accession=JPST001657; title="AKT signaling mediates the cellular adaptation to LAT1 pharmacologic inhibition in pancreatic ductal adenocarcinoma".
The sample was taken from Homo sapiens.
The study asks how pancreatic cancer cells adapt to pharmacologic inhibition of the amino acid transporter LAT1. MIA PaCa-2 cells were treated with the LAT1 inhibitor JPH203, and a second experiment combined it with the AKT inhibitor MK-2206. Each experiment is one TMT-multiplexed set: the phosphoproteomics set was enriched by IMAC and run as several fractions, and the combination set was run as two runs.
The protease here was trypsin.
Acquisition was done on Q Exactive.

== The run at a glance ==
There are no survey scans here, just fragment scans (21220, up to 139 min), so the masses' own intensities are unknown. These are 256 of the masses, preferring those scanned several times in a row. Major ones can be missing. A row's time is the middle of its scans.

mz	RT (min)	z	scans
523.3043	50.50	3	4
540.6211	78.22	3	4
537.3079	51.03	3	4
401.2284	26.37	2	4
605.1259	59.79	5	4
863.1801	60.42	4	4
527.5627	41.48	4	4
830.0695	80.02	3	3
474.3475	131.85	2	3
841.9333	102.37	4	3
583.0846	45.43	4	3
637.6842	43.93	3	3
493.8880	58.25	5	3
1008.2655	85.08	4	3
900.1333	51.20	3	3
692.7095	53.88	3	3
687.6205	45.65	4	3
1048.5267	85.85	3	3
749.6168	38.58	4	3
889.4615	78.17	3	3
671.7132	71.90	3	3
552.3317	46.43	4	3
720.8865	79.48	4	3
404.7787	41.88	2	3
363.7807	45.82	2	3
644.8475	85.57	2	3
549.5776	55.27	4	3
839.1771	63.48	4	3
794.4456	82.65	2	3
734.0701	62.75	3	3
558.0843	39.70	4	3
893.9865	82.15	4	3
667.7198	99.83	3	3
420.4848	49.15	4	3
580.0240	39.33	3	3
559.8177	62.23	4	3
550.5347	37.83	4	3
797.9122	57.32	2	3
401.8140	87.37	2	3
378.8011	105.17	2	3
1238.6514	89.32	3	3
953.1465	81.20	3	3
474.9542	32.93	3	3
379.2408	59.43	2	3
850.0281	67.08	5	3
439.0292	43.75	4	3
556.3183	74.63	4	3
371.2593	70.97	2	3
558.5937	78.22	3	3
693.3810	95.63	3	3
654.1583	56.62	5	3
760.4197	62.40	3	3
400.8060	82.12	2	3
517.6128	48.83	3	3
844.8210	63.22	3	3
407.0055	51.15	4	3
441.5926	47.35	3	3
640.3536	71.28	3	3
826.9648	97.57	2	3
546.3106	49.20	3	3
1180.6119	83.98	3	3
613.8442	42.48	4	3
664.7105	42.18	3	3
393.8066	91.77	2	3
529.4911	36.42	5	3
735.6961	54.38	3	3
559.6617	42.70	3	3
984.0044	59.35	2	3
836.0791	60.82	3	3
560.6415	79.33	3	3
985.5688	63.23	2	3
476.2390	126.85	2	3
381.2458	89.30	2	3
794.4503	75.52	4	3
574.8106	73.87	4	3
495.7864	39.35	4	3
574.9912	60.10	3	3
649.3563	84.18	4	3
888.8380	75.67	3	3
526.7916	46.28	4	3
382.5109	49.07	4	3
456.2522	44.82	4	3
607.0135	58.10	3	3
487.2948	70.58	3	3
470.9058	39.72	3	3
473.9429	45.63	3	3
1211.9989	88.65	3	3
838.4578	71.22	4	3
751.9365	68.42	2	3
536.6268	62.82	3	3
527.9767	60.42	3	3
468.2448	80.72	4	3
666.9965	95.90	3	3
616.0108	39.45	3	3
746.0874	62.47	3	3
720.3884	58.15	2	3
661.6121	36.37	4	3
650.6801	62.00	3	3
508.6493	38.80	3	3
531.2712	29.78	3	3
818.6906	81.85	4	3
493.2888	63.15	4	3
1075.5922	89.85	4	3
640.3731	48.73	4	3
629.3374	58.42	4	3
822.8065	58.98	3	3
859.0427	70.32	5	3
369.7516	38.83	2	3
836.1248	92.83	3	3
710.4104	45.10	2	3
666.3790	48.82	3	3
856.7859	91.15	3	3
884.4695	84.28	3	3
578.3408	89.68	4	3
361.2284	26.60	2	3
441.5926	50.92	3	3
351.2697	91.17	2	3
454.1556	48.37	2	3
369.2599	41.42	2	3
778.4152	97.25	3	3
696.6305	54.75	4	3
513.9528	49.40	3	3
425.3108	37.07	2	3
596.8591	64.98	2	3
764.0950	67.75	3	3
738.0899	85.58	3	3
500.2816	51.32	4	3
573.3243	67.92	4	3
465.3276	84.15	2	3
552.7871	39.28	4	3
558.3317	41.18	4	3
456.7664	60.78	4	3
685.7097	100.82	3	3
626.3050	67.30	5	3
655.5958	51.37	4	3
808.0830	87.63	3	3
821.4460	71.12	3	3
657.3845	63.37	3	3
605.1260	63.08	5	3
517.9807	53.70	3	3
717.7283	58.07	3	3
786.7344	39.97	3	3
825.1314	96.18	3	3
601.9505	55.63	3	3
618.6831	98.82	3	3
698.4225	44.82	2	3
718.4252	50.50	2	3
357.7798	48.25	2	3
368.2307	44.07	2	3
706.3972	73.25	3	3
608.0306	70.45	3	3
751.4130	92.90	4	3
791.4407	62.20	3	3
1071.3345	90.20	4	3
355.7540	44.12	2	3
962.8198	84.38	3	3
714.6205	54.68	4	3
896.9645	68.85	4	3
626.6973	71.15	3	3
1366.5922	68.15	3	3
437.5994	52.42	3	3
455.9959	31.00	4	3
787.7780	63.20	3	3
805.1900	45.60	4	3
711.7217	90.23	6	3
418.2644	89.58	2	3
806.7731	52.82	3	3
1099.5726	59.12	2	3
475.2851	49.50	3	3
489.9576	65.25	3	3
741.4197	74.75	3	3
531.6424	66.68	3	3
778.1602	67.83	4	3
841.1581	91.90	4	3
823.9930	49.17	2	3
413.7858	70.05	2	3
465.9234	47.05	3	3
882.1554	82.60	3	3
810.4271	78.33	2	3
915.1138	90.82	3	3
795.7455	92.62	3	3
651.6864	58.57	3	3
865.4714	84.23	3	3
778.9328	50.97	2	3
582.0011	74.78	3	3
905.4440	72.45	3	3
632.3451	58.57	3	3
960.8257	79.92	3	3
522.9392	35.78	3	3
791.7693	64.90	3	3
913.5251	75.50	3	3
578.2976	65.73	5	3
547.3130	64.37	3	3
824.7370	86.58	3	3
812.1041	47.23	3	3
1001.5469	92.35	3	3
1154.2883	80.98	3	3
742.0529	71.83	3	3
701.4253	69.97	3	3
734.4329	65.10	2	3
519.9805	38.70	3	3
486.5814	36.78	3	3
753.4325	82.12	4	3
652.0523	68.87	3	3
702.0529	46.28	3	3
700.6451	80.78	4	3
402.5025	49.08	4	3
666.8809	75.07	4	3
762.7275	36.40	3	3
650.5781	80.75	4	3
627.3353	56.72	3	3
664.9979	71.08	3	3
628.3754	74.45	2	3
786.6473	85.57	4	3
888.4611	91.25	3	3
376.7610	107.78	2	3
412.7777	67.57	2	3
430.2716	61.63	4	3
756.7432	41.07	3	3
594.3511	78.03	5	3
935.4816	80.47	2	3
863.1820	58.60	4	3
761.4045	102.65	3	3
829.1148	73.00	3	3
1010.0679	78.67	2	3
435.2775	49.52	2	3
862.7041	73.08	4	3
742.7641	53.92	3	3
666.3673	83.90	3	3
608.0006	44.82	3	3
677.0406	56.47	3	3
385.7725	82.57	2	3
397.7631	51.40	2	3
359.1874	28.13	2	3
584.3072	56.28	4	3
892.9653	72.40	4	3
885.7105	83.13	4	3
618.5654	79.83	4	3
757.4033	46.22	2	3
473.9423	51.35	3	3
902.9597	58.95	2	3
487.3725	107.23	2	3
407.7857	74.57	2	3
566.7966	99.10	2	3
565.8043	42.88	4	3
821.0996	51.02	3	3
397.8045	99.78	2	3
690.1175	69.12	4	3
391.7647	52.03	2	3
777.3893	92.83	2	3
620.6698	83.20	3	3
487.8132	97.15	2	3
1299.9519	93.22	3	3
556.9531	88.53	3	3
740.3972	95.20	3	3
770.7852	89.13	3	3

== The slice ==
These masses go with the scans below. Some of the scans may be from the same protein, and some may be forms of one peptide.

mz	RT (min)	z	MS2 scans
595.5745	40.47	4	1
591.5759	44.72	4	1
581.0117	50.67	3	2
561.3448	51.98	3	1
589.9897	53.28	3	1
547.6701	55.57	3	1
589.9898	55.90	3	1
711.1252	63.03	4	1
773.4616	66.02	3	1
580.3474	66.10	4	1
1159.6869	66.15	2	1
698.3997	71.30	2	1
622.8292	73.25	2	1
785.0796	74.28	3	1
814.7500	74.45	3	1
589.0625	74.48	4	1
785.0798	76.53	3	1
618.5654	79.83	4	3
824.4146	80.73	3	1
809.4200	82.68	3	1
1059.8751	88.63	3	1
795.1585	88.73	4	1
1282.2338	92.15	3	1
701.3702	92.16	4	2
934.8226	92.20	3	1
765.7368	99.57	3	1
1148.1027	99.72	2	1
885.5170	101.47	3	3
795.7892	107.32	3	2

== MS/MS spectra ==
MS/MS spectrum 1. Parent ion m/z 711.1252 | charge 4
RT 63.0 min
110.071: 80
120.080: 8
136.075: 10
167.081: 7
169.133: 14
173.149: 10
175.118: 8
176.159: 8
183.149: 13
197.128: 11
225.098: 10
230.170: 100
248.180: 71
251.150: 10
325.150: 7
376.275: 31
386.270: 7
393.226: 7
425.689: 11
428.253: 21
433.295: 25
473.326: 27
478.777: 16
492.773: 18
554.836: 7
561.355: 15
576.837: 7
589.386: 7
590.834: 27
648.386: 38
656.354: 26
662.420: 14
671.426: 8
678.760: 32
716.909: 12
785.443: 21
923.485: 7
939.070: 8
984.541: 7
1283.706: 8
Fragment annotation: 376.275 [y1] | 433.295 [y2] | 561.355 [y3] | 648.386 [y4] | 785.443 [y5] | 393.226 [y5 2+] | 554.836 [y8 2+] | 386.270 [b1] | 984.541 [b7] | 492.773 [b7 2+] | 590.834 [b9 2+] | 656.354 [b10 2+] | 716.909 [y12-H3PO4 2+] | 923.485 [b16-H3PO4 2+] | 169.133 [PV-CO internal] | 197.128 [PV internal] | 225.098 [HS internal] | 251.150 [LH internal] | 110.071 [H immonium] | 230.170 [whole tag]
Candidates:
#1 [TMT6plex]-RTPGNQTPVMPSAS[Phospho]PILHSQGK[TMT6plex]: 80%
#2 [TMT6plex]-RTPGNQTPVMPS[Phospho]ASPILHSQGK[TMT6plex]: 20%
The fragments leave the site open.
Source protein: Bromodomain adjacent to zinc finger domain protein 2B (BAZ2B, Q9UIF8)

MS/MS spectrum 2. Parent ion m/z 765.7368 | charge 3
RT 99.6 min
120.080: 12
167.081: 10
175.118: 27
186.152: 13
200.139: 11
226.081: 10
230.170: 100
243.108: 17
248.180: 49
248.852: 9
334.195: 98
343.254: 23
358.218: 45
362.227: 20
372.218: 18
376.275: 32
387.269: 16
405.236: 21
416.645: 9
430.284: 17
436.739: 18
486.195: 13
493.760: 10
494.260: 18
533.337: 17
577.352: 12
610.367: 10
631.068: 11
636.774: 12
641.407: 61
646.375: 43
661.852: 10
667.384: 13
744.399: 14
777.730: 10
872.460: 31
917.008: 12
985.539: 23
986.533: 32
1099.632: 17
Fragment annotation: 175.118 [y1] | 387.269 [y3] | 744.399 [y6] | 872.460 [y7] | 985.539 [y8] | 343.254 [b1] | 430.284 [b2] | 577.352 [b3] | 646.375 [b4-H3PO4] | 486.195 [QNQD internal] | 120.080 [F immonium] | 230.170 [whole tag]
Candidates:
#1 [TMT6plex]-LSFS[Phospho]PENILIQNQDIVR: 99%
Source protein: Little elongation complex subunit 1 (ICE1, Q9Y2F5)

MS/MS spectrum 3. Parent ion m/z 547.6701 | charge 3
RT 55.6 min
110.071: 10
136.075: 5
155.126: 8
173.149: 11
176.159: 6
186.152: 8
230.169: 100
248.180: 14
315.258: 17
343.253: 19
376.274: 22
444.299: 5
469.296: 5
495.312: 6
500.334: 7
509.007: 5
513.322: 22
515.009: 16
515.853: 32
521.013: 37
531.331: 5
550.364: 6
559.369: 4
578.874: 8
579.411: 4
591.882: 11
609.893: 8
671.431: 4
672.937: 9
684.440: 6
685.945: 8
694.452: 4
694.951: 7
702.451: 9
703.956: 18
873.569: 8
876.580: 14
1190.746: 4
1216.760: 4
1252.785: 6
Fragment annotation: 376.274 [y1] | 515.853 [y5 2+] | 343.253 [b1] | 444.299 [b2] | 550.364 [y6-H3PO4 2+] | 513.322 [b3-H3PO4] | 315.258 [a1] | 515.009 [precursor-H3PO4 3+] | 230.169 [whole tag]
Candidates:
#1 [TMT6plex]-ITS[Phospho]PSLK[TMT6plex]K[TMT6plex]: 95%
#2 [TMT6plex]-ITSPS[Phospho]LK[TMT6plex]K[TMT6plex]: 5%
The fragments leave the site open.
Source protein: Retinoic acid-induced protein 1 (RAI1, Q7Z5J4)

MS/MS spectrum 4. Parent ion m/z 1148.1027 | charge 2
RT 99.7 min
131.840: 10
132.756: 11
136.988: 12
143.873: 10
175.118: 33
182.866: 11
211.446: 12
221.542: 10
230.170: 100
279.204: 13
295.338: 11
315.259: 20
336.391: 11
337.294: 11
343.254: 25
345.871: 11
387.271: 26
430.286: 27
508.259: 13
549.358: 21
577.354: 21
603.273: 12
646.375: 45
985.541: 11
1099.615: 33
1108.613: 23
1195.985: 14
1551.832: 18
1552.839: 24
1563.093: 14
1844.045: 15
The same neutral mass as scan 2, at another charge and at about the same time. Shared peaks include scan 2's b1, b2, b3, y1, y3 and y8.
Fragment annotation: 175.118 [y1] | 387.271 [y3] | 985.541 [y8] | 343.254 [b1] | 430.286 [b2] | 577.354 [b3] | 646.375 [b4-H3PO4] | 315.259 [a1] | 549.358 [a3] | 230.170 [whole tag]
Candidates:
#1 [TMT6plex]-LSFS[Phospho]PENILIQNQDIVR: 99%
Source protein: Little elongation complex subunit 1 (ICE1, Q9Y2F5)

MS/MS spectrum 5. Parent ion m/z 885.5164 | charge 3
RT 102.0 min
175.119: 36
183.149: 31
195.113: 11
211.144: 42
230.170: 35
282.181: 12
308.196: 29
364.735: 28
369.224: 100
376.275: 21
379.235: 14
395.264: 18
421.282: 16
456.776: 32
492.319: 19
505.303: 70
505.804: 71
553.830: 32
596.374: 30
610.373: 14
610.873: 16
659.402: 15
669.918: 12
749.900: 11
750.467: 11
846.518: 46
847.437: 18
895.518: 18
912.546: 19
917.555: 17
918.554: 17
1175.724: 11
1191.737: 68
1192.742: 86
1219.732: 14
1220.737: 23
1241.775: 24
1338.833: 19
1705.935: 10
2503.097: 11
Fragment annotation: 175.119 [y1] | 369.224 [y3] | 847.437 [y7] | 912.546 [b6] | 456.776 [b6 2+] | 505.303 [b7 2+] | 553.830 [b8 2+] | 1219.732 [b9] | 610.373 [b9 2+] | 846.518 [y8-H3PO4] | 917.555 [y9-H3PO4] | 895.518 [b6-NH3] | 1191.737 [b21-H3PO4 2+] | 183.149 [PL-CO internal] | 195.113 [PP internal] | 211.144 [PL internal] | 282.181 [LAP internal] | 308.196 [PPL internal] | 395.264 [PLLA internal] | 421.282 [LPPL internal] | 492.319 [PPLLA internal] | 230.170 [whole tag] | 505.804 [b7 2+ isotope] | 610.873 [b9 2+ isotope] | 918.554 [y9-H3PO4 isotope]
Candidates:
#1 [TMT6plex]-IRQEVGPPLPPLLAPLIAT[Phospho]PPR: 90%
Source protein: Little elongation complex subunit 1 (ICE1, Q9Y2F5)

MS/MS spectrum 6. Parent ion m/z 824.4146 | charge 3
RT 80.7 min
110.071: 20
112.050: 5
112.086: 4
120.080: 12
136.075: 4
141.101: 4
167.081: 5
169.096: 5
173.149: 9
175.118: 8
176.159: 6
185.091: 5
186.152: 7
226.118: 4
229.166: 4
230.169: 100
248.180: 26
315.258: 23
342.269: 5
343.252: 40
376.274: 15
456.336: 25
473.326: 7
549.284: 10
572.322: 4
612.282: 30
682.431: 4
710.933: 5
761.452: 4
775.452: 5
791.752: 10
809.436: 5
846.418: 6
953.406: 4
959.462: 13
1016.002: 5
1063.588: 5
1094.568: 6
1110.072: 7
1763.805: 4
Fragment annotation: 175.118 [y1] | 343.252 [b1] | 456.336 [b2] | 682.431 [b4] | 1063.588 [b7] | 710.933 [b8 2+] | 775.452 [b9 2+] | 612.282 [y6-H3PO4] | 953.406 [y9-H3PO4] | 846.418 [y13-H3PO4 2+] | 959.462 [y15-H3PO4 2+] | 1016.002 [y16-H3PO4 2+] | 315.258 [a1] | 791.752 [precursor-H3PO4 3+] | 110.071 [H immonium] | 112.086 [R-NH3 immonium] | 120.080 [F immonium] | 230.169 [whole tag]
Candidates:
#1 [TMT6plex]-ILPESFFK[TMT6plex]EPDS[Phospho]GSHSR: 40%
#2 [TMT6plex]-ILPESFFK[TMT6plex]EPDSGS[Phospho]HSR: 30%
#3 [TMT6plex]-ILPESFFK[TMT6plex]EPDSGSHS[Phospho]R: 25%
The fragments leave the site open.
Source protein: WW domain-containing transcription regulator protein 1 (WWTR1, Q9GZV5)

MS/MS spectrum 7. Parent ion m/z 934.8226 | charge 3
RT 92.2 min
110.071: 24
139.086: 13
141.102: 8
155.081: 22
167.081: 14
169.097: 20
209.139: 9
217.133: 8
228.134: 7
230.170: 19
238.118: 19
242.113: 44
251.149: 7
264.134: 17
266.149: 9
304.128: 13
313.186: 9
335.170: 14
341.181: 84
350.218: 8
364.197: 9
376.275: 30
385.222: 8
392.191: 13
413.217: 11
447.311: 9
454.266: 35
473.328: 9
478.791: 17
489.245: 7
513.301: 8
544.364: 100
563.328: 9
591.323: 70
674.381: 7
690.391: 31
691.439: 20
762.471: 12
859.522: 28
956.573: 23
Fragment annotation: 376.275 [y1] | 447.311 [y2] | 544.364 [y3] | 691.439 [y4] | 762.471 [y5] | 859.522 [y6] | 956.573 [y7] | 478.791 [y7 2+] | 242.113 [b2] | 341.181 [b3] | 454.266 [b4] | 591.323 [b5] | 690.391 [b6] | 513.301 [y8-H3PO4 2+] | 674.381 [y12-H3PO4 2+] | 385.222 [b7-H2O 2+] | 313.186 [a3] | 563.328 [a5] | 141.102 [PA-CO internal] | 155.081 [PG internal] | 169.097 [PA internal] | 228.134 [QV internal] | 251.149 [LH internal] | 266.149 [PAP internal] | 350.218 [VLH internal] | 413.217 [PAPF internal] | 110.071 [H immonium] | 230.170 [whole tag]
Candidates:
#1 [Acetyl]-AQVLHVPAPFPGTPGPAS[Phospho]PPAFPAK[TMT6plex]: 98%
Source protein: KN motif and ankyrin repeat domain-containing protein 2 (KANK2, Q63ZY3)

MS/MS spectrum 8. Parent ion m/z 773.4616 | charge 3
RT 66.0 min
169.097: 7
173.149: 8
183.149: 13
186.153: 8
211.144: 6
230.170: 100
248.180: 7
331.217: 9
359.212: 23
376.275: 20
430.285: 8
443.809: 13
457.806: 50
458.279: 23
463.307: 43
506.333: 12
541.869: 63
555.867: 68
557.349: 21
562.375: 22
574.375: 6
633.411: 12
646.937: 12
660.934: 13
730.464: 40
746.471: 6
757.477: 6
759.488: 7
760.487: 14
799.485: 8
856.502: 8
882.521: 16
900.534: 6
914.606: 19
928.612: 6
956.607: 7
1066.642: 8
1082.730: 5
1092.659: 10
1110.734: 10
Fragment annotation: 376.275 [y1] | 463.307 [y2] | 562.375 [y3] | 633.411 [y4] | 730.464 [y5] | 359.212 [b1] | 458.279 [b2] | 557.349 [b3] | 914.606 [b4] | 457.806 [b4 2+] | 506.333 [b5 2+] | 1110.734 [b6] | 555.867 [b6 2+] | 660.934 [b8 2+] | 799.485 [y6-H3PO4] | 900.534 [y7-H3PO4] | 331.217 [a1] | 430.285 [a2] | 1082.730 [a6] | 169.097 [PA internal] | 183.149 [PI-CO internal] | 211.144 [PI internal] | 230.170 [whole tag]
Candidates:
#1 [TMT6plex]-EVVK[TMT6plex]PVPITS[Phospho]PAVSK[TMT6plex]: 95%
#2 [TMT6plex]-EVVK[TMT6plex]PVPIT[Phospho]SPAVSK[TMT6plex]: 5%
The fragments leave the site open.
Source protein: PDZ and LIM domain protein 5 (PDLIM5, Q96HC4)

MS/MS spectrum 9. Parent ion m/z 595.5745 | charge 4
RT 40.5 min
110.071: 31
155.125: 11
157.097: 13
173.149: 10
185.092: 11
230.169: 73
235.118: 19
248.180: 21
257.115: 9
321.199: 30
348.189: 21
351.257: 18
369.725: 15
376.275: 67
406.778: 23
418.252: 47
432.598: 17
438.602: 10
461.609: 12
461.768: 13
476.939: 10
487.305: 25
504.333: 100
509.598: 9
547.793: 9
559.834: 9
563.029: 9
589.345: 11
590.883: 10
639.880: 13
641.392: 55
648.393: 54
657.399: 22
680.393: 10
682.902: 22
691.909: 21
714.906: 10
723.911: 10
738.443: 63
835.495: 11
Fragment annotation: 376.275 [y1] | 504.333 [y2] | 641.392 [y3] | 321.199 [y3 2+] | 738.443 [y4] | 369.725 [y4 2+] | 835.495 [y5] | 418.252 [y5 2+] | 461.768 [y6 2+] | 487.305 [y2-NH3] | 406.778 [b3-H3PO4 2+] | 589.345 [b6-H2O 2+] | 680.393 [b8-H3PO4 2+] | 723.911 [b9-H3PO4 2+] | 157.097 [SP-CO internal] | 185.092 [SP internal] | 235.118 [PH internal] | 110.071 [H immonium] | 230.169 [whole tag]
Candidates:
#1 [TMT6plex]-K[TMT6plex]RS[Phospho]LATM[Oxidation]DSPPHQK[TMT6plex]: 95%
Source protein: Mediator of DNA damage checkpoint protein 1 (MDC1, Q14676)

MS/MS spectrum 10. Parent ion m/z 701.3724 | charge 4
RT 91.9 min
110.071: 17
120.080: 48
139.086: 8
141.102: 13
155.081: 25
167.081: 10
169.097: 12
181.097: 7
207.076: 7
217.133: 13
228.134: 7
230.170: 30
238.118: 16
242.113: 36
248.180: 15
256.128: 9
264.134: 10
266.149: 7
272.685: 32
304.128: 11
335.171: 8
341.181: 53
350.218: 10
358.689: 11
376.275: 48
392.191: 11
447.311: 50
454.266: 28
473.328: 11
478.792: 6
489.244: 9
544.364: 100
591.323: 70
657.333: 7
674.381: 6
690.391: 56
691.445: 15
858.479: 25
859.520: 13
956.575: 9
Same neutral mass as scan 7, at another charge and at about the same time. The peaks in common include that scan's b5, b6, y1, y2, y3, y6, y7 and y7 2+.
Fragment annotation: 376.275 [y1] | 447.311 [y2] | 544.364 [y3] | 272.685 [y3 2+] | 859.520 [y6] | 956.575 [y7] | 478.792 [y7 2+] | 242.113 [b2] | 341.181 [b3] | 454.266 [b4] | 591.323 [b5] | 690.391 [b6] | 858.479 [b8] | 674.381 [y12-H3PO4 2+] | 141.102 [PA-CO internal] | 155.081 [PG internal] | 169.097 [PA internal] | 228.134 [QV internal] | 238.118 [PGT-H2O internal] | 256.128 [PGT internal] | 266.149 [PAP internal] | 350.218 [VLH internal] | 110.071 [H immonium] | 120.080 [F immonium] | 230.170 [whole tag]
Candidates:
#1 [Acetyl]-AQVLHVPAPFPGTPGPAS[Phospho]PPAFPAK[TMT6plex]: 70%
#2 [Acetyl]-AQVLHVPAPFPGT[Phospho]PGPASPPAFPAK[TMT6plex]: 25%
The fragments leave the site open.
Source protein: KN motif and ankyrin repeat domain-containing protein 2 (KANK2, Q63ZY3)

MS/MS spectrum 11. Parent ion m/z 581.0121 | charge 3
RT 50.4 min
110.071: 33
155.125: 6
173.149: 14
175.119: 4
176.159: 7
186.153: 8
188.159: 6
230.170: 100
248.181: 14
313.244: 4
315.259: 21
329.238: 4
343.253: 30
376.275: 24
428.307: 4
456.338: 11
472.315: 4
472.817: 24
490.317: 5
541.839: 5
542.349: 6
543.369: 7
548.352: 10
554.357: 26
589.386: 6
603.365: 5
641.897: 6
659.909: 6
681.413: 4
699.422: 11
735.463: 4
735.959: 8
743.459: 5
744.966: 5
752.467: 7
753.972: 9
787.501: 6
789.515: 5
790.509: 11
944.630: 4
Fragment annotation: 376.275 [y1] | 944.630 [y4] | 472.817 [y4 2+] | 343.253 [b1] | 456.338 [b2] | 543.369 [b3] | 699.422 [b5-H3PO4] | 315.259 [a1] | 548.352 [precursor-H3PO4 3+] | 230.170 [whole tag]
Candidates:
#1 [TMT6plex]-IISSS[Phospho]PNK[TMT6plex]K[TMT6plex]: 85%
#2 [TMT6plex]-IISS[Phospho]SPNK[TMT6plex]K[TMT6plex]: 15%
The fragments leave the site open.
Source protein: Zinc finger protein 507 (ZNF507, Q8TCN5)

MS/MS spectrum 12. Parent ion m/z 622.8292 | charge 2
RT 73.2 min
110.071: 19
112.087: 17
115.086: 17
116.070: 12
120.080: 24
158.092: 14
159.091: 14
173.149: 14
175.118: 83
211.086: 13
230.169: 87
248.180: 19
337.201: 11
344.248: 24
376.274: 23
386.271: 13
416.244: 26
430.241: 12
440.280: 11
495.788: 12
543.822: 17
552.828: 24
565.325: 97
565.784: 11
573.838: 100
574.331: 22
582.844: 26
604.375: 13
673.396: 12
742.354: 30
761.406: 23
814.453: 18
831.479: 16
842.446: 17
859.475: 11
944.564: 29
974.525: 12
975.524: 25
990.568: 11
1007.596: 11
Fragment annotation: 175.118 [y1] | 386.271 [b1] | 604.375 [b3] | 158.092 [y1-NH3] | 761.406 [y6-H3PO4] | 440.280 [b2-NH3] | 673.396 [b4-H3PO4] | 337.201 [b4-H3PO4 2+] | 859.475 [b5-H3PO4] | 430.241 [b5-H3PO4 2+] | 573.838 [precursor-H3PO4 2+] | 112.087 [R-NH3 immonium] | 120.080 [F immonium] | 159.091 [W immonium] | 230.169 [whole tag]
Candidates:
#1 [TMT6plex]-RAFS[Phospho]WLR: 99%
Source protein: Isoform 2 of NHS-like protein 3 (NHSL3, Q9P206-2)

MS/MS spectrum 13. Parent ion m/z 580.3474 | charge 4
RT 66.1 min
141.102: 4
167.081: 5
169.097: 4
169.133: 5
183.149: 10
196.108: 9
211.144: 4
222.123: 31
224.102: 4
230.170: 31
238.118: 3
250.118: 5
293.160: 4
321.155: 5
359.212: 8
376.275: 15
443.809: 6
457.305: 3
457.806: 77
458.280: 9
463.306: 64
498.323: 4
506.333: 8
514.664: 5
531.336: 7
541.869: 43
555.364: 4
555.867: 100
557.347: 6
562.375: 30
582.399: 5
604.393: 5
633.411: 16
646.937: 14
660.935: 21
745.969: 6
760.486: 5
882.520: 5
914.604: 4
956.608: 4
Same neutral mass as scan 8, in a different charge state and at about the same time. Recurring here: that scan's b4 2+, b5 2+, b6 2+, b8 2+, y1, y2, y3 and y4.
Fragment annotation: 376.275 [y1] | 463.306 [y2] | 562.375 [y3] | 633.411 [y4] | 359.212 [b1] | 458.280 [b2] | 557.347 [b3] | 914.604 [b4] | 457.806 [b4 2+] | 506.333 [b5 2+] | 555.867 [b6 2+] | 604.393 [b7 2+] | 660.935 [b8 2+] | 745.969 [b10-H3PO4 2+] | 141.102 [PA-CO internal] | 169.097 [PA internal] | 183.149 [PI-CO internal] | 211.144 [PI internal] | 230.170 [whole tag]
Candidates:
#1 [TMT6plex]-EVVK[TMT6plex]PVPITS[Phospho]PAVSK[TMT6plex]: 75%
#2 [TMT6plex]-EVVK[TMT6plex]PVPIT[Phospho]SPAVSK[TMT6plex]: 20%
The fragments leave the site open.
Source protein: PDZ and LIM domain protein 5 (PDLIM5, Q96HC4)

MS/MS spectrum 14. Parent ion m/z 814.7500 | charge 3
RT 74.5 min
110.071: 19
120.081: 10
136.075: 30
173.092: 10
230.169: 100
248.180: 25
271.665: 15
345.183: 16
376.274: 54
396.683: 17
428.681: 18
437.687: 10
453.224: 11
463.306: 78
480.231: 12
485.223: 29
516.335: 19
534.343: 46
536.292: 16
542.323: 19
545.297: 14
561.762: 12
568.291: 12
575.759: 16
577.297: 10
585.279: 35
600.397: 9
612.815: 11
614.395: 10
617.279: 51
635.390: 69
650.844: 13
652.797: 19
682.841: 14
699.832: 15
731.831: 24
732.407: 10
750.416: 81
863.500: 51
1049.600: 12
Fragment annotation: 376.274 [y1] | 463.306 [y2] | 534.343 [y3] | 635.390 [y4] | 750.416 [y5] | 863.500 [y6] | 1049.600 [y8] | 437.687 [b5 2+] | 575.759 [b7 2+] | 516.335 [y3-H2O] | 732.407 [y5-H2O] | 542.323 [b3-H3PO4] | 271.665 [b3-H3PO4 2+] | 345.183 [b4-H3PO4 2+] | 428.681 [b5-H2O 2+] | 485.223 [b6-H2O 2+] | 577.297 [b8-H3PO4 2+] | 617.279 [b8-H2O 2+] | 612.815 [b9-H3PO4 2+] | 652.797 [b9-H2O 2+] | 731.831 [b11-H2O 2+] | 173.092 [TA internal] | 136.075 [Y immonium] | 230.169 [whole tag]
Candidates:
#1 [TMT6plex]-RSS[Phospho]M[Oxidation]SLYTAASVIDTASK[TMT6plex]: 65%
#2 [TMT6plex]-RS[Phospho]SM[Oxidation]SLYTAASVIDTASK[TMT6plex]: 35%
The fragments leave the site open.
Source protein: Rho guanine nucleotide exchange factor 17 (ARHGEF17, Q96PE2)

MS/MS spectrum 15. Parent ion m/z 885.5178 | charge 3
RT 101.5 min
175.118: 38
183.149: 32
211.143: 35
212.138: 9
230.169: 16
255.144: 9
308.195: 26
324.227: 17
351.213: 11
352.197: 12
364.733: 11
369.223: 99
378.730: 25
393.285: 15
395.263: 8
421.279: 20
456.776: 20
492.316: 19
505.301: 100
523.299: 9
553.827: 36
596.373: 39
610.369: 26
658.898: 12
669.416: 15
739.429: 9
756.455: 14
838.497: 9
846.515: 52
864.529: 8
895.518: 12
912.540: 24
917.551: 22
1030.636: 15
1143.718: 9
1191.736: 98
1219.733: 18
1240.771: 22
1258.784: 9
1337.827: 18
Same precursor as scan 5. Recurring here: scan 5's b6, b6 2+, b7 2+, b8 2+, b9, b9 2+, y1 and y3.
Fragment annotation: 175.118 [y1] | 369.223 [y3] | 756.455 [b4] | 378.730 [b4 2+] | 912.540 [b6] | 456.776 [b6 2+] | 505.301 [b7 2+] | 553.827 [b8 2+] | 1219.733 [b9] | 610.369 [b9 2+] | 658.898 [b10 2+] | 255.144 [y2-NH3] | 351.213 [y3-H2O] | 352.197 [y3-NH3] | 523.299 [y5-H3PO4] | 846.515 [y8-H3PO4] | 917.551 [y9-H3PO4] | 1030.636 [y10-H3PO4] | 1143.718 [y11-H3PO4] | 1240.771 [y12-H3PO4] | 1337.827 [y13-H3PO4] | 669.416 [y13-H3PO4 2+] | 739.429 [b4-NH3] | 838.497 [b5-NH3] | 895.518 [b6-NH3] | 1191.736 [a9] | 183.149 [PL-CO internal] | 211.143 [PL internal] | 308.195 [PPL internal] | 324.227 [PLL internal] | 395.263 [PLLA internal] | 421.279 [LPPL internal] | 492.316 [PPLLA internal] | 230.169 [whole tag]
Candidates:
#1 [TMT6plex]-IRQEVGPPLPPLLAPLIAT[Phospho]PPR: 99%
Source protein: Little elongation complex subunit 1 (ICE1, Q9Y2F5)

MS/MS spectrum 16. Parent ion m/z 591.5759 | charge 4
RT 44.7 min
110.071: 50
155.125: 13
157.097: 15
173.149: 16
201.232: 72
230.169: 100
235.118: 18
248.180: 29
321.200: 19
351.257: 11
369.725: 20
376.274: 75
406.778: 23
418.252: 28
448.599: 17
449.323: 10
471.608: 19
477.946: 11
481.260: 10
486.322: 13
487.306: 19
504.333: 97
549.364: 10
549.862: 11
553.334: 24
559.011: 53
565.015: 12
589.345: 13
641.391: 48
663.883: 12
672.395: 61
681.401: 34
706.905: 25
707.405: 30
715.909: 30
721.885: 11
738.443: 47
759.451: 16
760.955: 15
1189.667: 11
Compared with scan 9, this peptide measures about 15.99 Da lighter. Recurring here: scan 9's y1, y2, y3, y3 2+, y4, y4 2+ and y5 2+.
Fragment annotation: 376.274 [y1] | 504.333 [y2] | 641.391 [y3] | 321.200 [y3 2+] | 738.443 [y4] | 369.725 [y4 2+] | 418.252 [y5 2+] | 481.260 [b8 3+] | 486.322 [y2-H2O] | 487.306 [y2-NH3] | 406.778 [b3-H3PO4 2+] | 549.364 [b6-H3PO4 2+] | 589.345 [b6-H2O 2+] | 672.395 [b8-H3PO4 2+] | 715.909 [b9-H3PO4 2+] | 235.118 [PH internal] | 110.071 [H immonium] | 230.169 [whole tag] | 549.862 [b6-H3PO4 2+ isotope]
Candidates:
#1 [TMT6plex]-K[TMT6plex]RS[Phospho]LATMDSPPHQK[TMT6plex]: 95%
Source protein: Mediator of DNA damage checkpoint protein 1 (MDC1, Q14676)

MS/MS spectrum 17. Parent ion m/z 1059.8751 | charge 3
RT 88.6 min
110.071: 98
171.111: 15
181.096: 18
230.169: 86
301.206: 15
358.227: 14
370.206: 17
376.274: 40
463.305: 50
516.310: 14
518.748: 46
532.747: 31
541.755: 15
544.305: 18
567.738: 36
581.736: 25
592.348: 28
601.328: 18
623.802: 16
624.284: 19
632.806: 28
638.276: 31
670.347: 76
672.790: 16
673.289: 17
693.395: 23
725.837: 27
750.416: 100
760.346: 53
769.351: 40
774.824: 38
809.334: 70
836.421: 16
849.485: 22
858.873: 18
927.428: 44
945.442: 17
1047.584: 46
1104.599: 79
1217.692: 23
Fragment annotation: 376.274 [y1] | 463.305 [y2] | 592.348 [y3] | 693.395 [y4] | 750.416 [y5] | 849.485 [y6] | 1047.584 [y8] | 1104.599 [y9] | 1217.692 [y10] | 301.206 [b1] | 358.227 [b2] | 544.305 [b3] | 601.328 [b4] | 581.736 [b8 2+] | 638.276 [b9 2+] | 774.824 [b12 2+] | 670.347 [b5-H3PO4] | 927.428 [b7-H3PO4] | 532.747 [b8-H3PO4 2+] | 632.806 [b10-H3PO4 2+] | 672.790 [b10-H2O 2+] | 725.837 [b12-H3PO4 2+] | 769.351 [b13-H3PO4 2+] | 809.334 [b13-H2O 2+] | 858.873 [b14-H2O 2+] | 516.310 [a3] | 171.111 [LG internal] | 110.071 [H immonium] | 230.169 [whole tag] | 673.289 [b10-H2O 2+ isotope]
Candidates:
#1 [TMT6plex]-AGWGS[Phospho]PC[Carbamidomethyl]HLSGESVILLGPTVGTESK[TMT6plex]: 99%
Source protein: Retinoic acid-induced protein 1 (RAI1, Q7Z5J4)

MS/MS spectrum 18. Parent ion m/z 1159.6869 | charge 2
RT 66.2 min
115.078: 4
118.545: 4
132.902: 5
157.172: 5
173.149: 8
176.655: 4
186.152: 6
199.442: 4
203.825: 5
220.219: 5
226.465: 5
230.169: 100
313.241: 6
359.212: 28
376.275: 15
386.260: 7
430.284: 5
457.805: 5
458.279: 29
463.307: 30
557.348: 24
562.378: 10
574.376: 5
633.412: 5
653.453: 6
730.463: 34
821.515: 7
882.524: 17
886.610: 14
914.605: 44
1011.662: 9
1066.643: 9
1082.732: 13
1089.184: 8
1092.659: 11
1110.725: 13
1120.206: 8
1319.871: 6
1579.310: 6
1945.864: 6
The same neutral mass as scan 8, at another charge and at about the same time. Recurring here: that scan's b3, b4, b6, y1, y2, y3, y4 and y5.
Fragment annotation: 376.275 [y1] | 463.307 [y2] | 562.378 [y3] | 633.412 [y4] | 730.463 [y5] | 359.212 [b1] | 458.279 [b2] | 557.348 [b3] | 914.605 [b4] | 1011.662 [b5] | 1110.725 [b6] | 430.284 [a2] | 886.610 [a4] | 1082.732 [a6] | 653.453 [VVK[TMT6plex]P internal] | 230.169 [whole tag]
Candidates:
#1 [TMT6plex]-EVVK[TMT6plex]PVPITS[Phospho]PAVSK[TMT6plex]: 80%
#2 [TMT6plex]-EVVK[TMT6plex]PVPIT[Phospho]SPAVSK[TMT6plex]: 15%
The fragments leave the site open.
Source protein: PDZ and LIM domain protein 5 (PDLIM5, Q96HC4)

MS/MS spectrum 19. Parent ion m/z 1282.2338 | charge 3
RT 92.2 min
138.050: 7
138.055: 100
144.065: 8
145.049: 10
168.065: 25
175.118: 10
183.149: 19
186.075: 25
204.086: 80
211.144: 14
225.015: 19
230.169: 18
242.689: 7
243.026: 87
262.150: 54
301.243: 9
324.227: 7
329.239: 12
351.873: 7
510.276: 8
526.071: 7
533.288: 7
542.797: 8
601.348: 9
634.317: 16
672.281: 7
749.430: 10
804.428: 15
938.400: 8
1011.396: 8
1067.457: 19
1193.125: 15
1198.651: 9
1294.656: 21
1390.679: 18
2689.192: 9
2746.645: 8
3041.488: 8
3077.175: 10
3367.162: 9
Fragment annotation: -
Candidates: no peptide assigned

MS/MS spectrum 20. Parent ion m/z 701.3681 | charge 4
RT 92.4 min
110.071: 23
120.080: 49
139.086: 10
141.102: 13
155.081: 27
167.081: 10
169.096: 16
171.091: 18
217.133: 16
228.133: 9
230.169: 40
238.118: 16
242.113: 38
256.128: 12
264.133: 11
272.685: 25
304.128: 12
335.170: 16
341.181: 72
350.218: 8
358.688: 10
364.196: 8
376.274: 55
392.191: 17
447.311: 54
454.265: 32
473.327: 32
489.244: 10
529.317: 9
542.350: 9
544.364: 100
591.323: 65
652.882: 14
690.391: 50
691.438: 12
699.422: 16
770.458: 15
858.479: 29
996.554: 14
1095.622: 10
Same neutral mass as scan 7, at another charge and at about the same time. The peaks in common include scan 7's b3, b4, b5, b6, y1, y2, y3 and y4.
Fragment annotation: 376.274 [y1] | 447.311 [y2] | 544.364 [y3] | 272.685 [y3 2+] | 691.438 [y4] | 242.113 [b2] | 341.181 [b3] | 454.265 [b4] | 591.323 [b5] | 690.391 [b6] | 858.479 [b8] | 141.102 [PA-CO internal] | 155.081 [PG internal] | 169.096 [PA internal] | 228.133 [QV internal] | 238.118 [PGT-H2O internal] | 256.128 [PGT internal] | 350.218 [VLH internal] | 110.071 [H immonium] | 120.080 [F immonium] | 230.169 [whole tag]
Candidates:
#1 [Acetyl]-AQVLHVPAPFPGTPGPAS[Phospho]PPAFPAK[TMT6plex]: 50%
#2 [Acetyl]-AQVLHVPAPFPGT[Phospho]PGPASPPAFPAK[TMT6plex]: 40%
The fragments leave the site open.
Source protein: KN motif and ankyrin repeat domain-containing protein 2 (KANK2, Q63ZY3)

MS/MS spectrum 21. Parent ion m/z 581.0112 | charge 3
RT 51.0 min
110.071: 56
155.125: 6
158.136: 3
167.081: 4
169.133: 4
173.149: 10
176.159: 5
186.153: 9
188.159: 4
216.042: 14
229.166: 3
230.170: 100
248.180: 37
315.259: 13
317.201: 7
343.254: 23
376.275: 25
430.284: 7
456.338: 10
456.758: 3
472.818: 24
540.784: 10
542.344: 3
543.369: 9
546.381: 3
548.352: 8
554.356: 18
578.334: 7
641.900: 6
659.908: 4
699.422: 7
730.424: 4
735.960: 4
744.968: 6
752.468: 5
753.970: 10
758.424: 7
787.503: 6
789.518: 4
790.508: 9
The same precursor as scan 11. Recurring here: scan 11's b1, b2, b3, y1 and y4 2+.
Fragment annotation: 376.275 [y1] | 472.818 [y4 2+] | 343.254 [b1] | 456.338 [b2] | 543.369 [b3] | 699.422 [b5-H3PO4] | 315.259 [a1] | 548.352 [precursor-H3PO4 3+] | 230.170 [whole tag]
Candidates:
#1 [TMT6plex]-IISSS[Phospho]PNK[TMT6plex]K[TMT6plex]: 80%
#2 [TMT6plex]-IISS[Phospho]SPNK[TMT6plex]K[TMT6plex]: 20%
The fragments leave the site open.
Source protein: Zinc finger protein 507 (ZNF507, Q8TCN5)

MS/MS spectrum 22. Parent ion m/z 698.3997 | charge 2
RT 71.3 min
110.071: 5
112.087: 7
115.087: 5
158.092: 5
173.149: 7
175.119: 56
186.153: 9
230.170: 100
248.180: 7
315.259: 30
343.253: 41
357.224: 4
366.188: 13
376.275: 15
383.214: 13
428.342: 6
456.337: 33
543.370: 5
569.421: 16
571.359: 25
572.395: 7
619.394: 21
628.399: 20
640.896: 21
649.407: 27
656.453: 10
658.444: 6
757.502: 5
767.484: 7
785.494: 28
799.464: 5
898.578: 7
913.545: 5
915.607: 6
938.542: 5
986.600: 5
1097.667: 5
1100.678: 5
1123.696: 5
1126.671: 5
Fragment annotation: 175.119 [y1] | 343.253 [b1] | 456.337 [b2] | 569.421 [b3] | 656.453 [b4] | 785.494 [b5] | 898.578 [b6] | 158.092 [y1-NH3] | 767.484 [b5-H2O] | 1123.696 [b8-H3PO4] | 315.259 [a1] | 428.342 [a2] | 757.502 [a5] | 649.407 [precursor-H3PO4 2+] | 112.087 [R-NH3 immonium] | 230.170 [whole tag]
Candidates:
#1 [TMT6plex]-ILLSELS[Phospho]RR: 99%
Source protein: Eukaryotic translation initiation factor 2 subunit 1 (EIF2S1, P05198)

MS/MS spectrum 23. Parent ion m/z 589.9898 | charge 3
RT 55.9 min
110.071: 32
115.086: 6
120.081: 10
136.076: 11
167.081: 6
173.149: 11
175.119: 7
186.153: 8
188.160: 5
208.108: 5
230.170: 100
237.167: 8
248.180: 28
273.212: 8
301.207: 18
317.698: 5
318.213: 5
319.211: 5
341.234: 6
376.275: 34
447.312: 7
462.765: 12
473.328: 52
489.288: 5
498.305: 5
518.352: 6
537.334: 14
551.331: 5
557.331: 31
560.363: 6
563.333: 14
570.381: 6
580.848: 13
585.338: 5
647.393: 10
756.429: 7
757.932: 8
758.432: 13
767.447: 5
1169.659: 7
Fragment annotation: 376.275 [y1] | 473.328 [y2] | 237.167 [y2 2+] | 560.363 [y3] | 647.393 [y4] | 301.207 [b1] | 537.334 [b3-NH3] | 317.698 [b4-NH3 2+] | 462.765 [b7-H3PO4 2+] | 273.212 [a1] | 557.331 [precursor-H3PO4 3+] | 120.081 [F immonium] | 230.170 [whole tag]
Candidates:
#1 [TMT6plex]-APRPFGS[Phospho]VSSPK[TMT6plex]: 98%
Source protein: PDZ and LIM domain protein 5 (PDLIM5, Q96HC4)

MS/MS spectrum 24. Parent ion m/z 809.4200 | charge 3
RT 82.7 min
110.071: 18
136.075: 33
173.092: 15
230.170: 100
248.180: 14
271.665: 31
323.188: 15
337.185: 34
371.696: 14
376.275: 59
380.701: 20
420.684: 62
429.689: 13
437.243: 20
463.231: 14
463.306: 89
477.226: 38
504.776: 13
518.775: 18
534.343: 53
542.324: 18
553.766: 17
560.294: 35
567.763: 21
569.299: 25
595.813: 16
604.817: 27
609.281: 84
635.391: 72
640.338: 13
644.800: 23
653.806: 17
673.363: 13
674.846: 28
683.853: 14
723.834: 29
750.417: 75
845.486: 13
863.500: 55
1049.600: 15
Fragment annotation: 376.275 [y1] | 463.306 [y2] | 534.343 [y3] | 635.391 [y4] | 750.417 [y5] | 863.500 [y6] | 1049.600 [y8] | 429.689 [b5 2+] | 567.763 [b7 2+] | 653.806 [b9 2+] | 845.486 [y6-H2O] | 542.324 [b3-H3PO4] | 271.665 [b3-H3PO4 2+] | 673.363 [b4-H3PO4] | 337.185 [b4-H3PO4 2+] | 380.701 [b5-H3PO4 2+] | 420.684 [b5-H2O 2+] | 437.243 [b6-H3PO4 2+] | 477.226 [b6-H2O 2+] | 518.775 [b7-H3PO4 2+] | 569.299 [b8-H3PO4 2+] | 609.281 [b8-H2O 2+] | 604.817 [b9-H3PO4 2+] | 644.800 [b9-H2O 2+] | 640.338 [b10-H3PO4 2+] | 683.853 [b11-H3PO4 2+] | 723.834 [b11-H2O 2+] | 173.092 [TA internal] | 136.075 [Y immonium] | 230.170 [whole tag]
Candidates:
#1 [TMT6plex]-RSS[Phospho]MSLYTAASVIDTASK[TMT6plex]: 55%
#2 [TMT6plex]-RS[Phospho]SMSLYTAASVIDTASK[TMT6plex]: 45%
The fragments leave the site open.
Source protein: Rho guanine nucleotide exchange factor 17 (ARHGEF17, Q96PE2)

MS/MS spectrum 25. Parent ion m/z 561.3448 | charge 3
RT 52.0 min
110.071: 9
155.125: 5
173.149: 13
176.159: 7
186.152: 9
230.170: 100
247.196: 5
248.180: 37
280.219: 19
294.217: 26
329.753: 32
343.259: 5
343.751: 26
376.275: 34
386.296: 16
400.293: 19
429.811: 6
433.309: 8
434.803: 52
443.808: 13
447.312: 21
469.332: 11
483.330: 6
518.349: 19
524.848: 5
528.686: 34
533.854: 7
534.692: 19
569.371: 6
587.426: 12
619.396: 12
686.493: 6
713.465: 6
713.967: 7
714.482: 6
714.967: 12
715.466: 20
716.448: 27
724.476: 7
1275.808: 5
Fragment annotation: 376.275 [y1] | 447.312 [y2] | 518.349 [y3] | 619.396 [y4] | 716.448 [y5] | 587.426 [b1] | 294.217 [b1 2+] | 686.493 [b2] | 343.751 [b2 2+] | 400.293 [b3 2+] | 434.803 [b4-H3PO4 2+] | 483.330 [b5-H3PO4 2+] | 533.854 [b6-H3PO4 2+] | 569.371 [b7-H3PO4 2+] | 528.686 [precursor-H3PO4 3+] | 230.170 [whole tag]
Candidates:
#1 [TMT6plex]-K[TMT6plex]VLS[Phospho]PTAAK[TMT6plex]: 90%

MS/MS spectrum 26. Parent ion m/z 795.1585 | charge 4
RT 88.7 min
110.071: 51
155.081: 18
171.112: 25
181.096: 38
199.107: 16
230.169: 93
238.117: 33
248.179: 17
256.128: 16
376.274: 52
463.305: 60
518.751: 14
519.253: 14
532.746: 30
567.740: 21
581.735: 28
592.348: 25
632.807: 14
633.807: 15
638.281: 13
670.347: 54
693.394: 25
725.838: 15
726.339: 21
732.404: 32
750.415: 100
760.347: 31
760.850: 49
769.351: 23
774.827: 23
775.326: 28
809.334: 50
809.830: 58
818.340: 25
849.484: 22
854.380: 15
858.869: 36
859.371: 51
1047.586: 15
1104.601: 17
The same neutral mass as scan 17, at another charge and at about the same time. Recurring here: scan 17's y1, y2, y3, y4, y5, y6, y8 and y9.
Fragment annotation: 376.274 [y1] | 463.305 [y2] | 592.348 [y3] | 693.394 [y4] | 750.415 [y5] | 849.484 [y6] | 1047.586 [y8] | 1104.601 [y9] | 581.735 [b8 2+] | 638.281 [b9 2+] | 774.827 [b12 2+] | 818.340 [b13 2+] | 732.404 [y5-H2O] | 670.347 [b5-H3PO4] | 532.746 [b8-H3PO4 2+] | 632.807 [b10-H3PO4 2+] | 725.838 [b12-H3PO4 2+] | 769.351 [b13-H3PO4 2+] | 809.334 [b13-H2O 2+] | 858.869 [b14-H2O 2+] | 155.081 [GP internal] | 171.112 [LG internal] | 181.096 [PT-H2O internal] | 199.107 [PT internal] | 238.117 [GPT-H2O internal] | 256.128 [GPT internal] | 110.071 [H immonium] | 230.169 [whole tag] | 726.339 [b12-H3PO4 2+ isotope] | 775.326 [b12 2+ isotope] | 809.830 [b13-H2O 2+ isotope] | 859.371 [b14-H2O 2+ isotope]
Candidates:
#1 [TMT6plex]-AGWGS[Phospho]PC[Carbamidomethyl]HLSGESVILLGPTVGTESK[TMT6plex]: 99%
Source protein: Retinoic acid-induced protein 1 (RAI1, Q7Z5J4)

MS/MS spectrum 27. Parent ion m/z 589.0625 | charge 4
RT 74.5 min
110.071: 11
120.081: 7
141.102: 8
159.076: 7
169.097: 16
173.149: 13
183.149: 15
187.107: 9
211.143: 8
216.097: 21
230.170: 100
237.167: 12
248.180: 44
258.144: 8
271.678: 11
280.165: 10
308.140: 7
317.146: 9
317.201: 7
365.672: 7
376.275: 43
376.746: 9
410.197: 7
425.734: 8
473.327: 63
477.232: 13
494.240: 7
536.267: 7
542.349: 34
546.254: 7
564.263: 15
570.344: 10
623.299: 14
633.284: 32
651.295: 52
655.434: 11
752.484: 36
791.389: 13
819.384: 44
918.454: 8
Fragment annotation: 376.275 [y1] | 473.327 [y2] | 237.167 [y2 2+] | 425.734 [y5 2+] | 317.201 [b1] | 477.232 [b2] | 564.263 [b3] | 651.295 [b4] | 819.384 [b6] | 918.454 [b7] | 542.349 [y3-H3PO4] | 623.299 [y3-NH3] | 271.678 [y3-H3PO4 2+] | 655.434 [y4-H3PO4] | 752.484 [y5-H3PO4] | 376.746 [y5-H3PO4 2+] | 546.254 [b3-H2O] | 633.284 [b4-H2O] | 536.267 [a3] | 791.389 [a6] | 141.102 [PA-CO internal] | 159.076 [SA internal] | 169.097 [PA internal] | 183.149 [LP-CO internal] | 187.107 [VS internal] | 211.143 [LP internal] | 216.097 [SQ internal] | 258.144 [AVS internal] | 230.170 [whole tag]
Candidates:
#1 [TMT6plex]-SC[Carbamidomethyl]SSPAVSAVSQLPLS[Phospho]PK[TMT6plex]: 99%
Source protein: Little elongation complex subunit 1 (ICE1, Q9Y2F5)

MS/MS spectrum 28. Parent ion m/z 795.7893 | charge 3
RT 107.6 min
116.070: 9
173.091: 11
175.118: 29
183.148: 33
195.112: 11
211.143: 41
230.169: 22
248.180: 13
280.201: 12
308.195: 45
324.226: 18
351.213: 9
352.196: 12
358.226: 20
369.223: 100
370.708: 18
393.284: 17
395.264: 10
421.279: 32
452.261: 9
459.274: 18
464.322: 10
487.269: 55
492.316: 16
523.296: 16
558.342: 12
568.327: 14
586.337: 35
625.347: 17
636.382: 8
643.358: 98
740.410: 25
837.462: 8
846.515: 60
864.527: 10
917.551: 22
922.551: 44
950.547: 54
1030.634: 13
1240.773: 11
Relative to scan 5, this peptide measures about 269.18 Da lighter. The peaks in common include scan 5's y1 and y3. Shifted by that mass: that scan's b6 to 643.358 (b4 here), b9 to 950.547 (b7 here).
Fragment annotation: 175.118 [y1] | 369.223 [y3] | 358.226 [b1] | 487.269 [b2] | 586.337 [b3] | 643.358 [b4] | 740.410 [b5] | 837.462 [b6] | 950.547 [b7] | 351.213 [y3-H2O] | 352.196 [y3-NH3] | 452.261 [y4-H3PO4] | 523.296 [y5-H3PO4] | 636.382 [y6-H3PO4] | 846.515 [y8-H3PO4] | 917.551 [y9-H3PO4] | 1030.634 [y10-H3PO4] | 1240.773 [y12-H3PO4] | 568.327 [b3-H2O] | 625.347 [b4-H2O] | 459.274 [a2] | 558.342 [a3] | 922.551 [a7] | 183.148 [PL-CO internal] | 195.112 [PP internal] | 211.143 [PL internal] | 308.195 [PPL internal] | 324.226 [PLL internal] | 395.264 [PLLA internal] | 421.279 [LPPL internal] | 492.316 [PPLLA internal] | 230.169 [whole tag]
Candidates:
#1 [TMT6plex]-QEVGPPLPPLLAPLIAT[Phospho]PPR: 99%
Source protein: Little elongation complex subunit 1 (ICE1, Q9Y2F5)

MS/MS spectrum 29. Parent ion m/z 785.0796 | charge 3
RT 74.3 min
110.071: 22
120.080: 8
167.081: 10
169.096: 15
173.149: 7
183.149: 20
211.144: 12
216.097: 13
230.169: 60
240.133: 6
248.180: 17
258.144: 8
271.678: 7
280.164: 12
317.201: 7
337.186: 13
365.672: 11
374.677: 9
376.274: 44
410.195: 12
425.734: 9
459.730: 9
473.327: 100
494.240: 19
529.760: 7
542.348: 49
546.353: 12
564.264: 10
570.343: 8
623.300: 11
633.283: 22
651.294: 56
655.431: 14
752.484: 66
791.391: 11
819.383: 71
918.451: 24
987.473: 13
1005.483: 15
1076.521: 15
The same neutral mass as scan 27, at another charge and at about the same time. Recurring here: that scan's b1, b3, b4, b6, b7, y1, y2 and y5 2+.
Fragment annotation: 376.274 [y1] | 473.327 [y2] | 425.734 [y5 2+] | 317.201 [b1] | 564.264 [b3] | 651.294 [b4] | 819.383 [b6] | 918.451 [b7] | 1005.483 [b8] | 1076.521 [b9] | 542.348 [y3-H3PO4] | 623.300 [y3-NH3] | 271.678 [y3-H3PO4 2+] | 655.431 [y4-H3PO4] | 752.484 [y5-H3PO4] | 633.283 [b4-H2O] | 987.473 [b8-H2O] | 791.391 [a6] | 169.096 [PA internal] | 183.149 [LP-CO internal] | 211.144 [LP internal] | 216.097 [SQ internal] | 240.133 [AVS-H2O internal] | 258.144 [AVS internal] | 230.169 [whole tag]
Candidates:
#1 [TMT6plex]-SC[Carbamidomethyl]SSPAVSAVSQLPLS[Phospho]PK[TMT6plex]: 99%
Source protein: Little elongation complex subunit 1 (ICE1, Q9Y2F5)

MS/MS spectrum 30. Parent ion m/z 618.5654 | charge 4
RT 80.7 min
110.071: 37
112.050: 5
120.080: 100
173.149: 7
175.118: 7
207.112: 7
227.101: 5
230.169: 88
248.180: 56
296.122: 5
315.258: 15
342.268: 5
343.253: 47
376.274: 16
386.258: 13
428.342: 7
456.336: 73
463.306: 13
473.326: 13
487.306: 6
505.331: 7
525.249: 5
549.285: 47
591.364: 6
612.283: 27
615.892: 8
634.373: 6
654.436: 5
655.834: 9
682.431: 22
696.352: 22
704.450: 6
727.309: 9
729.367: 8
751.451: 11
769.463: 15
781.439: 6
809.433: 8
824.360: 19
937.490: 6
Fragment annotation: 175.118 [y1] | 343.253 [b1] | 456.336 [b2] | 682.431 [b4] | 769.463 [b5] | 525.249 [y5-H3PO4] | 612.283 [y6-H3PO4] | 727.309 [y7-H3PO4] | 824.360 [y8-H3PO4] | 655.834 [y10-H3PO4 2+] | 729.367 [y11-H3PO4 2+] | 751.451 [b5-H2O] | 315.258 [a1] | 428.342 [a2] | 654.436 [a4] | 227.101 [PE internal] | 487.306 [K[TMT6plex]E internal] | 505.331 [FK[TMT6plex] internal] | 634.373 [FK[TMT6plex]E internal] | 781.439 [FFK[TMT6plex]E internal] | 110.071 [H immonium] | 120.080 [F immonium] | 230.169 [whole tag]
Candidates:
#1 [TMT6plex]-ILPESFFK[TMT6plex]EPDSGSHS[Phospho]R: 55%
#2 [TMT6plex]-ILPESFFK[TMT6plex]EPDSGS[Phospho]HSR: 35%
#3 [TMT6plex]-ILPESFFK[TMT6plex]EPDS[Phospho]GSHSR: 5%
The fragments leave the site open.
Source protein: WW domain-containing transcription regulator protein 1 (WWTR1, Q9GZV5)

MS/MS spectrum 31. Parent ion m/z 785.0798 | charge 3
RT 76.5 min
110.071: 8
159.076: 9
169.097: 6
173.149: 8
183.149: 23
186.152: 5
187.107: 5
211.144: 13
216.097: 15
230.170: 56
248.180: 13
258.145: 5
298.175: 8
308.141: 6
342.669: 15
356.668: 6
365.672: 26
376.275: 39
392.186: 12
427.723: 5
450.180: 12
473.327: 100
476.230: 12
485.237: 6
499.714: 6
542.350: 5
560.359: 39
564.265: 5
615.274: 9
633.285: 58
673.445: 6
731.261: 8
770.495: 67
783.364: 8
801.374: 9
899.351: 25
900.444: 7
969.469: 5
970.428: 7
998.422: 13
Same precursor as scan 29, but 2 min later. A modification may sit on another residue here, which would move the fragments between the two sites. The peaks in common include scan 29's b3, y1 and y2.
Fragment annotation: 376.275 [y1] | 473.327 [y2] | 560.359 [y3] | 673.445 [y4] | 770.495 [y5] | 564.265 [b3] | 731.261 [b4] | 899.351 [b6] | 998.422 [b7] | 542.350 [y3-H2O] | 633.285 [b4-H3PO4] | 801.374 [b6-H3PO4] | 900.444 [b7-H3PO4] | 970.428 [a7] | 159.076 [SA internal] | 169.097 [PA internal] | 183.149 [LP-CO internal] | 187.107 [VS internal] | 211.144 [LP internal] | 216.097 [SQ internal] | 258.145 [AVS internal] | 298.175 [PLS internal] | 230.170 [whole tag]
Candidates:
#1 [TMT6plex]-SC[Carbamidomethyl]SS[Phospho]PAVSAVSQLPLSPK[TMT6plex]: 95%
Source protein: Little elongation complex subunit 1 (ICE1, Q9Y2F5)

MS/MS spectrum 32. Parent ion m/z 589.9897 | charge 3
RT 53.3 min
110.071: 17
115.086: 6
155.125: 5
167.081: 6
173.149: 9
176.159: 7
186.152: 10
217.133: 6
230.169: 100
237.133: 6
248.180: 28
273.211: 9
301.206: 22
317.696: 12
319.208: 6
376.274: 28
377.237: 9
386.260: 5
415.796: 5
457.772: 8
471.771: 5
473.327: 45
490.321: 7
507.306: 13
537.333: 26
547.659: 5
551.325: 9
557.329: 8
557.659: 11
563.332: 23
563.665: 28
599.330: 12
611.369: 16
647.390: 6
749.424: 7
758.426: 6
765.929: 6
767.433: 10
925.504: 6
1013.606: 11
Same precursor as scan 23, but 3 min earlier. A modification may sit on another residue here, which would move the fragments between the two sites. Recurring here: that scan's b1, y1 and y2.
Fragment annotation: 376.274 [y1] | 473.327 [y2] | 301.206 [b1] | 471.771 [b7 2+] | 537.333 [b3-NH3] | 317.696 [b4-NH3 2+] | 925.504 [b7-NH3] | 599.330 [b10-H3PO4 2+] | 273.211 [a1] | 557.329 [precursor-H3PO4 3+] | 230.169 [whole tag] | 557.659 [precursor-H3PO4 3+ isotope]
Candidates:
#1 [TMT6plex]-APRPFGSVSS[Phospho]PK[TMT6plex]: 70%
#2 [TMT6plex]-APRPFGS[Phospho]VSSPK[TMT6plex]: 10%
#3 [TMT6plex]-APRPFGSVS[Phospho]SPK[TMT6plex]: 10%
The fragments leave the site open.
Source protein: PDZ and LIM domain protein 5 (PDLIM5, Q96HC4)

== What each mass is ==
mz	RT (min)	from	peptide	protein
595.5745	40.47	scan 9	[TMT6plex]-K[TMT6plex]RS[Phospho]LATM[Oxidation]DSPPHQK[TMT6plex]	MDC1
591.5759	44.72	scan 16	[TMT6plex]-K[TMT6plex]RS[Phospho]LATMDSPPHQK[TMT6plex]	MDC1
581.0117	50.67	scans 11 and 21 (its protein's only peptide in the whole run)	[TMT6plex]-IISSS[Phospho]PNK[TMT6plex]K[TMT6plex] (site uncertain)	ZNF507 (rests on one peptide)
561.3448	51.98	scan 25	[TMT6plex]-K[TMT6plex]VLS[Phospho]PTAAK[TMT6plex]	-
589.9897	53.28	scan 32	[TMT6plex]-APRPFGSVSS[Phospho]PK[TMT6plex] (site uncertain)	PDLIM5
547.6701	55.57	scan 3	[TMT6plex]-ITS[Phospho]PSLK[TMT6plex]K[TMT6plex] (site uncertain)	RAI1
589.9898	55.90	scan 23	[TMT6plex]-APRPFGS[Phospho]VSSPK[TMT6plex]	PDLIM5
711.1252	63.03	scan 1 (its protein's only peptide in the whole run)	[TMT6plex]-RTPGNQTPVMPSAS[Phospho]PILHSQGK[TMT6plex] (site uncertain)	BAZ2B (rests on one peptide)
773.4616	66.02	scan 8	[TMT6plex]-EVVK[TMT6plex]PVPITS[Phospho]PAVSK[TMT6plex] (site uncertain)	PDLIM5
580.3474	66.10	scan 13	[TMT6plex]-EVVK[TMT6plex]PVPITS[Phospho]PAVSK[TMT6plex] (site uncertain)	PDLIM5
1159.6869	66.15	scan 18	[TMT6plex]-EVVK[TMT6plex]PVPITS[Phospho]PAVSK[TMT6plex] (site uncertain)	PDLIM5
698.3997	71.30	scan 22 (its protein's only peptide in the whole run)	[TMT6plex]-ILLSELS[Phospho]RR	EIF2S1 (rests on one peptide)
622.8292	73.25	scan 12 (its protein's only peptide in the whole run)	[TMT6plex]-RAFS[Phospho]WLR	NHSL3 (rests on one peptide)
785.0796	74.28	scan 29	[TMT6plex]-SC[Carbamidomethyl]SSPAVSAVSQLPLS[Phospho]PK[TMT6plex]	ICE1
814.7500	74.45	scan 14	[TMT6plex]-RSS[Phospho]M[Oxidation]SLYTAASVIDTASK[TMT6plex] (site uncertain)	ARHGEF17
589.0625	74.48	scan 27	[TMT6plex]-SC[Carbamidomethyl]SSPAVSAVSQLPLS[Phospho]PK[TMT6plex]	ICE1
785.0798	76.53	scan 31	[TMT6plex]-SC[Carbamidomethyl]SS[Phospho]PAVSAVSQLPLSPK[TMT6plex]	ICE1
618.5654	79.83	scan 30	[TMT6plex]-ILPESFFK[TMT6plex]EPDSGSHS[Phospho]R (site uncertain)	WWTR1
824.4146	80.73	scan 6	[TMT6plex]-ILPESFFK[TMT6plex]EPDS[Phospho]GSHSR (site uncertain)	WWTR1
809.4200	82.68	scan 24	[TMT6plex]-RSS[Phospho]MSLYTAASVIDTASK[TMT6plex] (site uncertain)	ARHGEF17
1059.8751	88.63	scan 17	[TMT6plex]-AGWGS[Phospho]PC[Carbamidomethyl]HLSGESVILLGPTVGTESK[TMT6plex]	RAI1
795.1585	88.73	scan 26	[TMT6plex]-AGWGS[Phospho]PC[Carbamidomethyl]HLSGESVILLGPTVGTESK[TMT6plex]	RAI1
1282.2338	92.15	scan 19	unlabelled	-
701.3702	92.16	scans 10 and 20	[Acetyl]-AQVLHVPAPFPGTPGPAS[Phospho]PPAFPAK[TMT6plex] (site uncertain)	KANK2
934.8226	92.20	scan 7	[Acetyl]-AQVLHVPAPFPGTPGPAS[Phospho]PPAFPAK[TMT6plex]	KANK2
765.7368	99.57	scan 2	[TMT6plex]-LSFS[Phospho]PENILIQNQDIVR	ICE1
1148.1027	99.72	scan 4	[TMT6plex]-LSFS[Phospho]PENILIQNQDIVR	ICE1
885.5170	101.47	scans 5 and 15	[TMT6plex]-IRQEVGPPLPPLLAPLIAT[Phospho]PPR	ICE1
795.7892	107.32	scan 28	[TMT6plex]-QEVGPPLPPLLAPLIAT[Phospho]PPR	ICE1

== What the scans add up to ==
- Scans 2, 4, 5, 15, 27, 28, 29 and 31: 4 peptides of Little elongation complex subunit 1 (ICE1, Q9Y2F5). These scans cover residues 957-973, 1624-1645 and 1888-1905 of its 2266 residues.
- Scans 3, 17 and 26: 2 peptides of Retinoic acid-induced protein 1 (RAI1, Q7Z5J4). These scans cover residues 912-937 and 1336-1343 of its 1906 residues.
- Scans 8, 13, 18, 23 and 32: 2 peptides of PDZ and LIM domain protein 5 (PDLIM5, Q96HC4). These scans cover residues 102-116 and 128-139 of its 596 residues.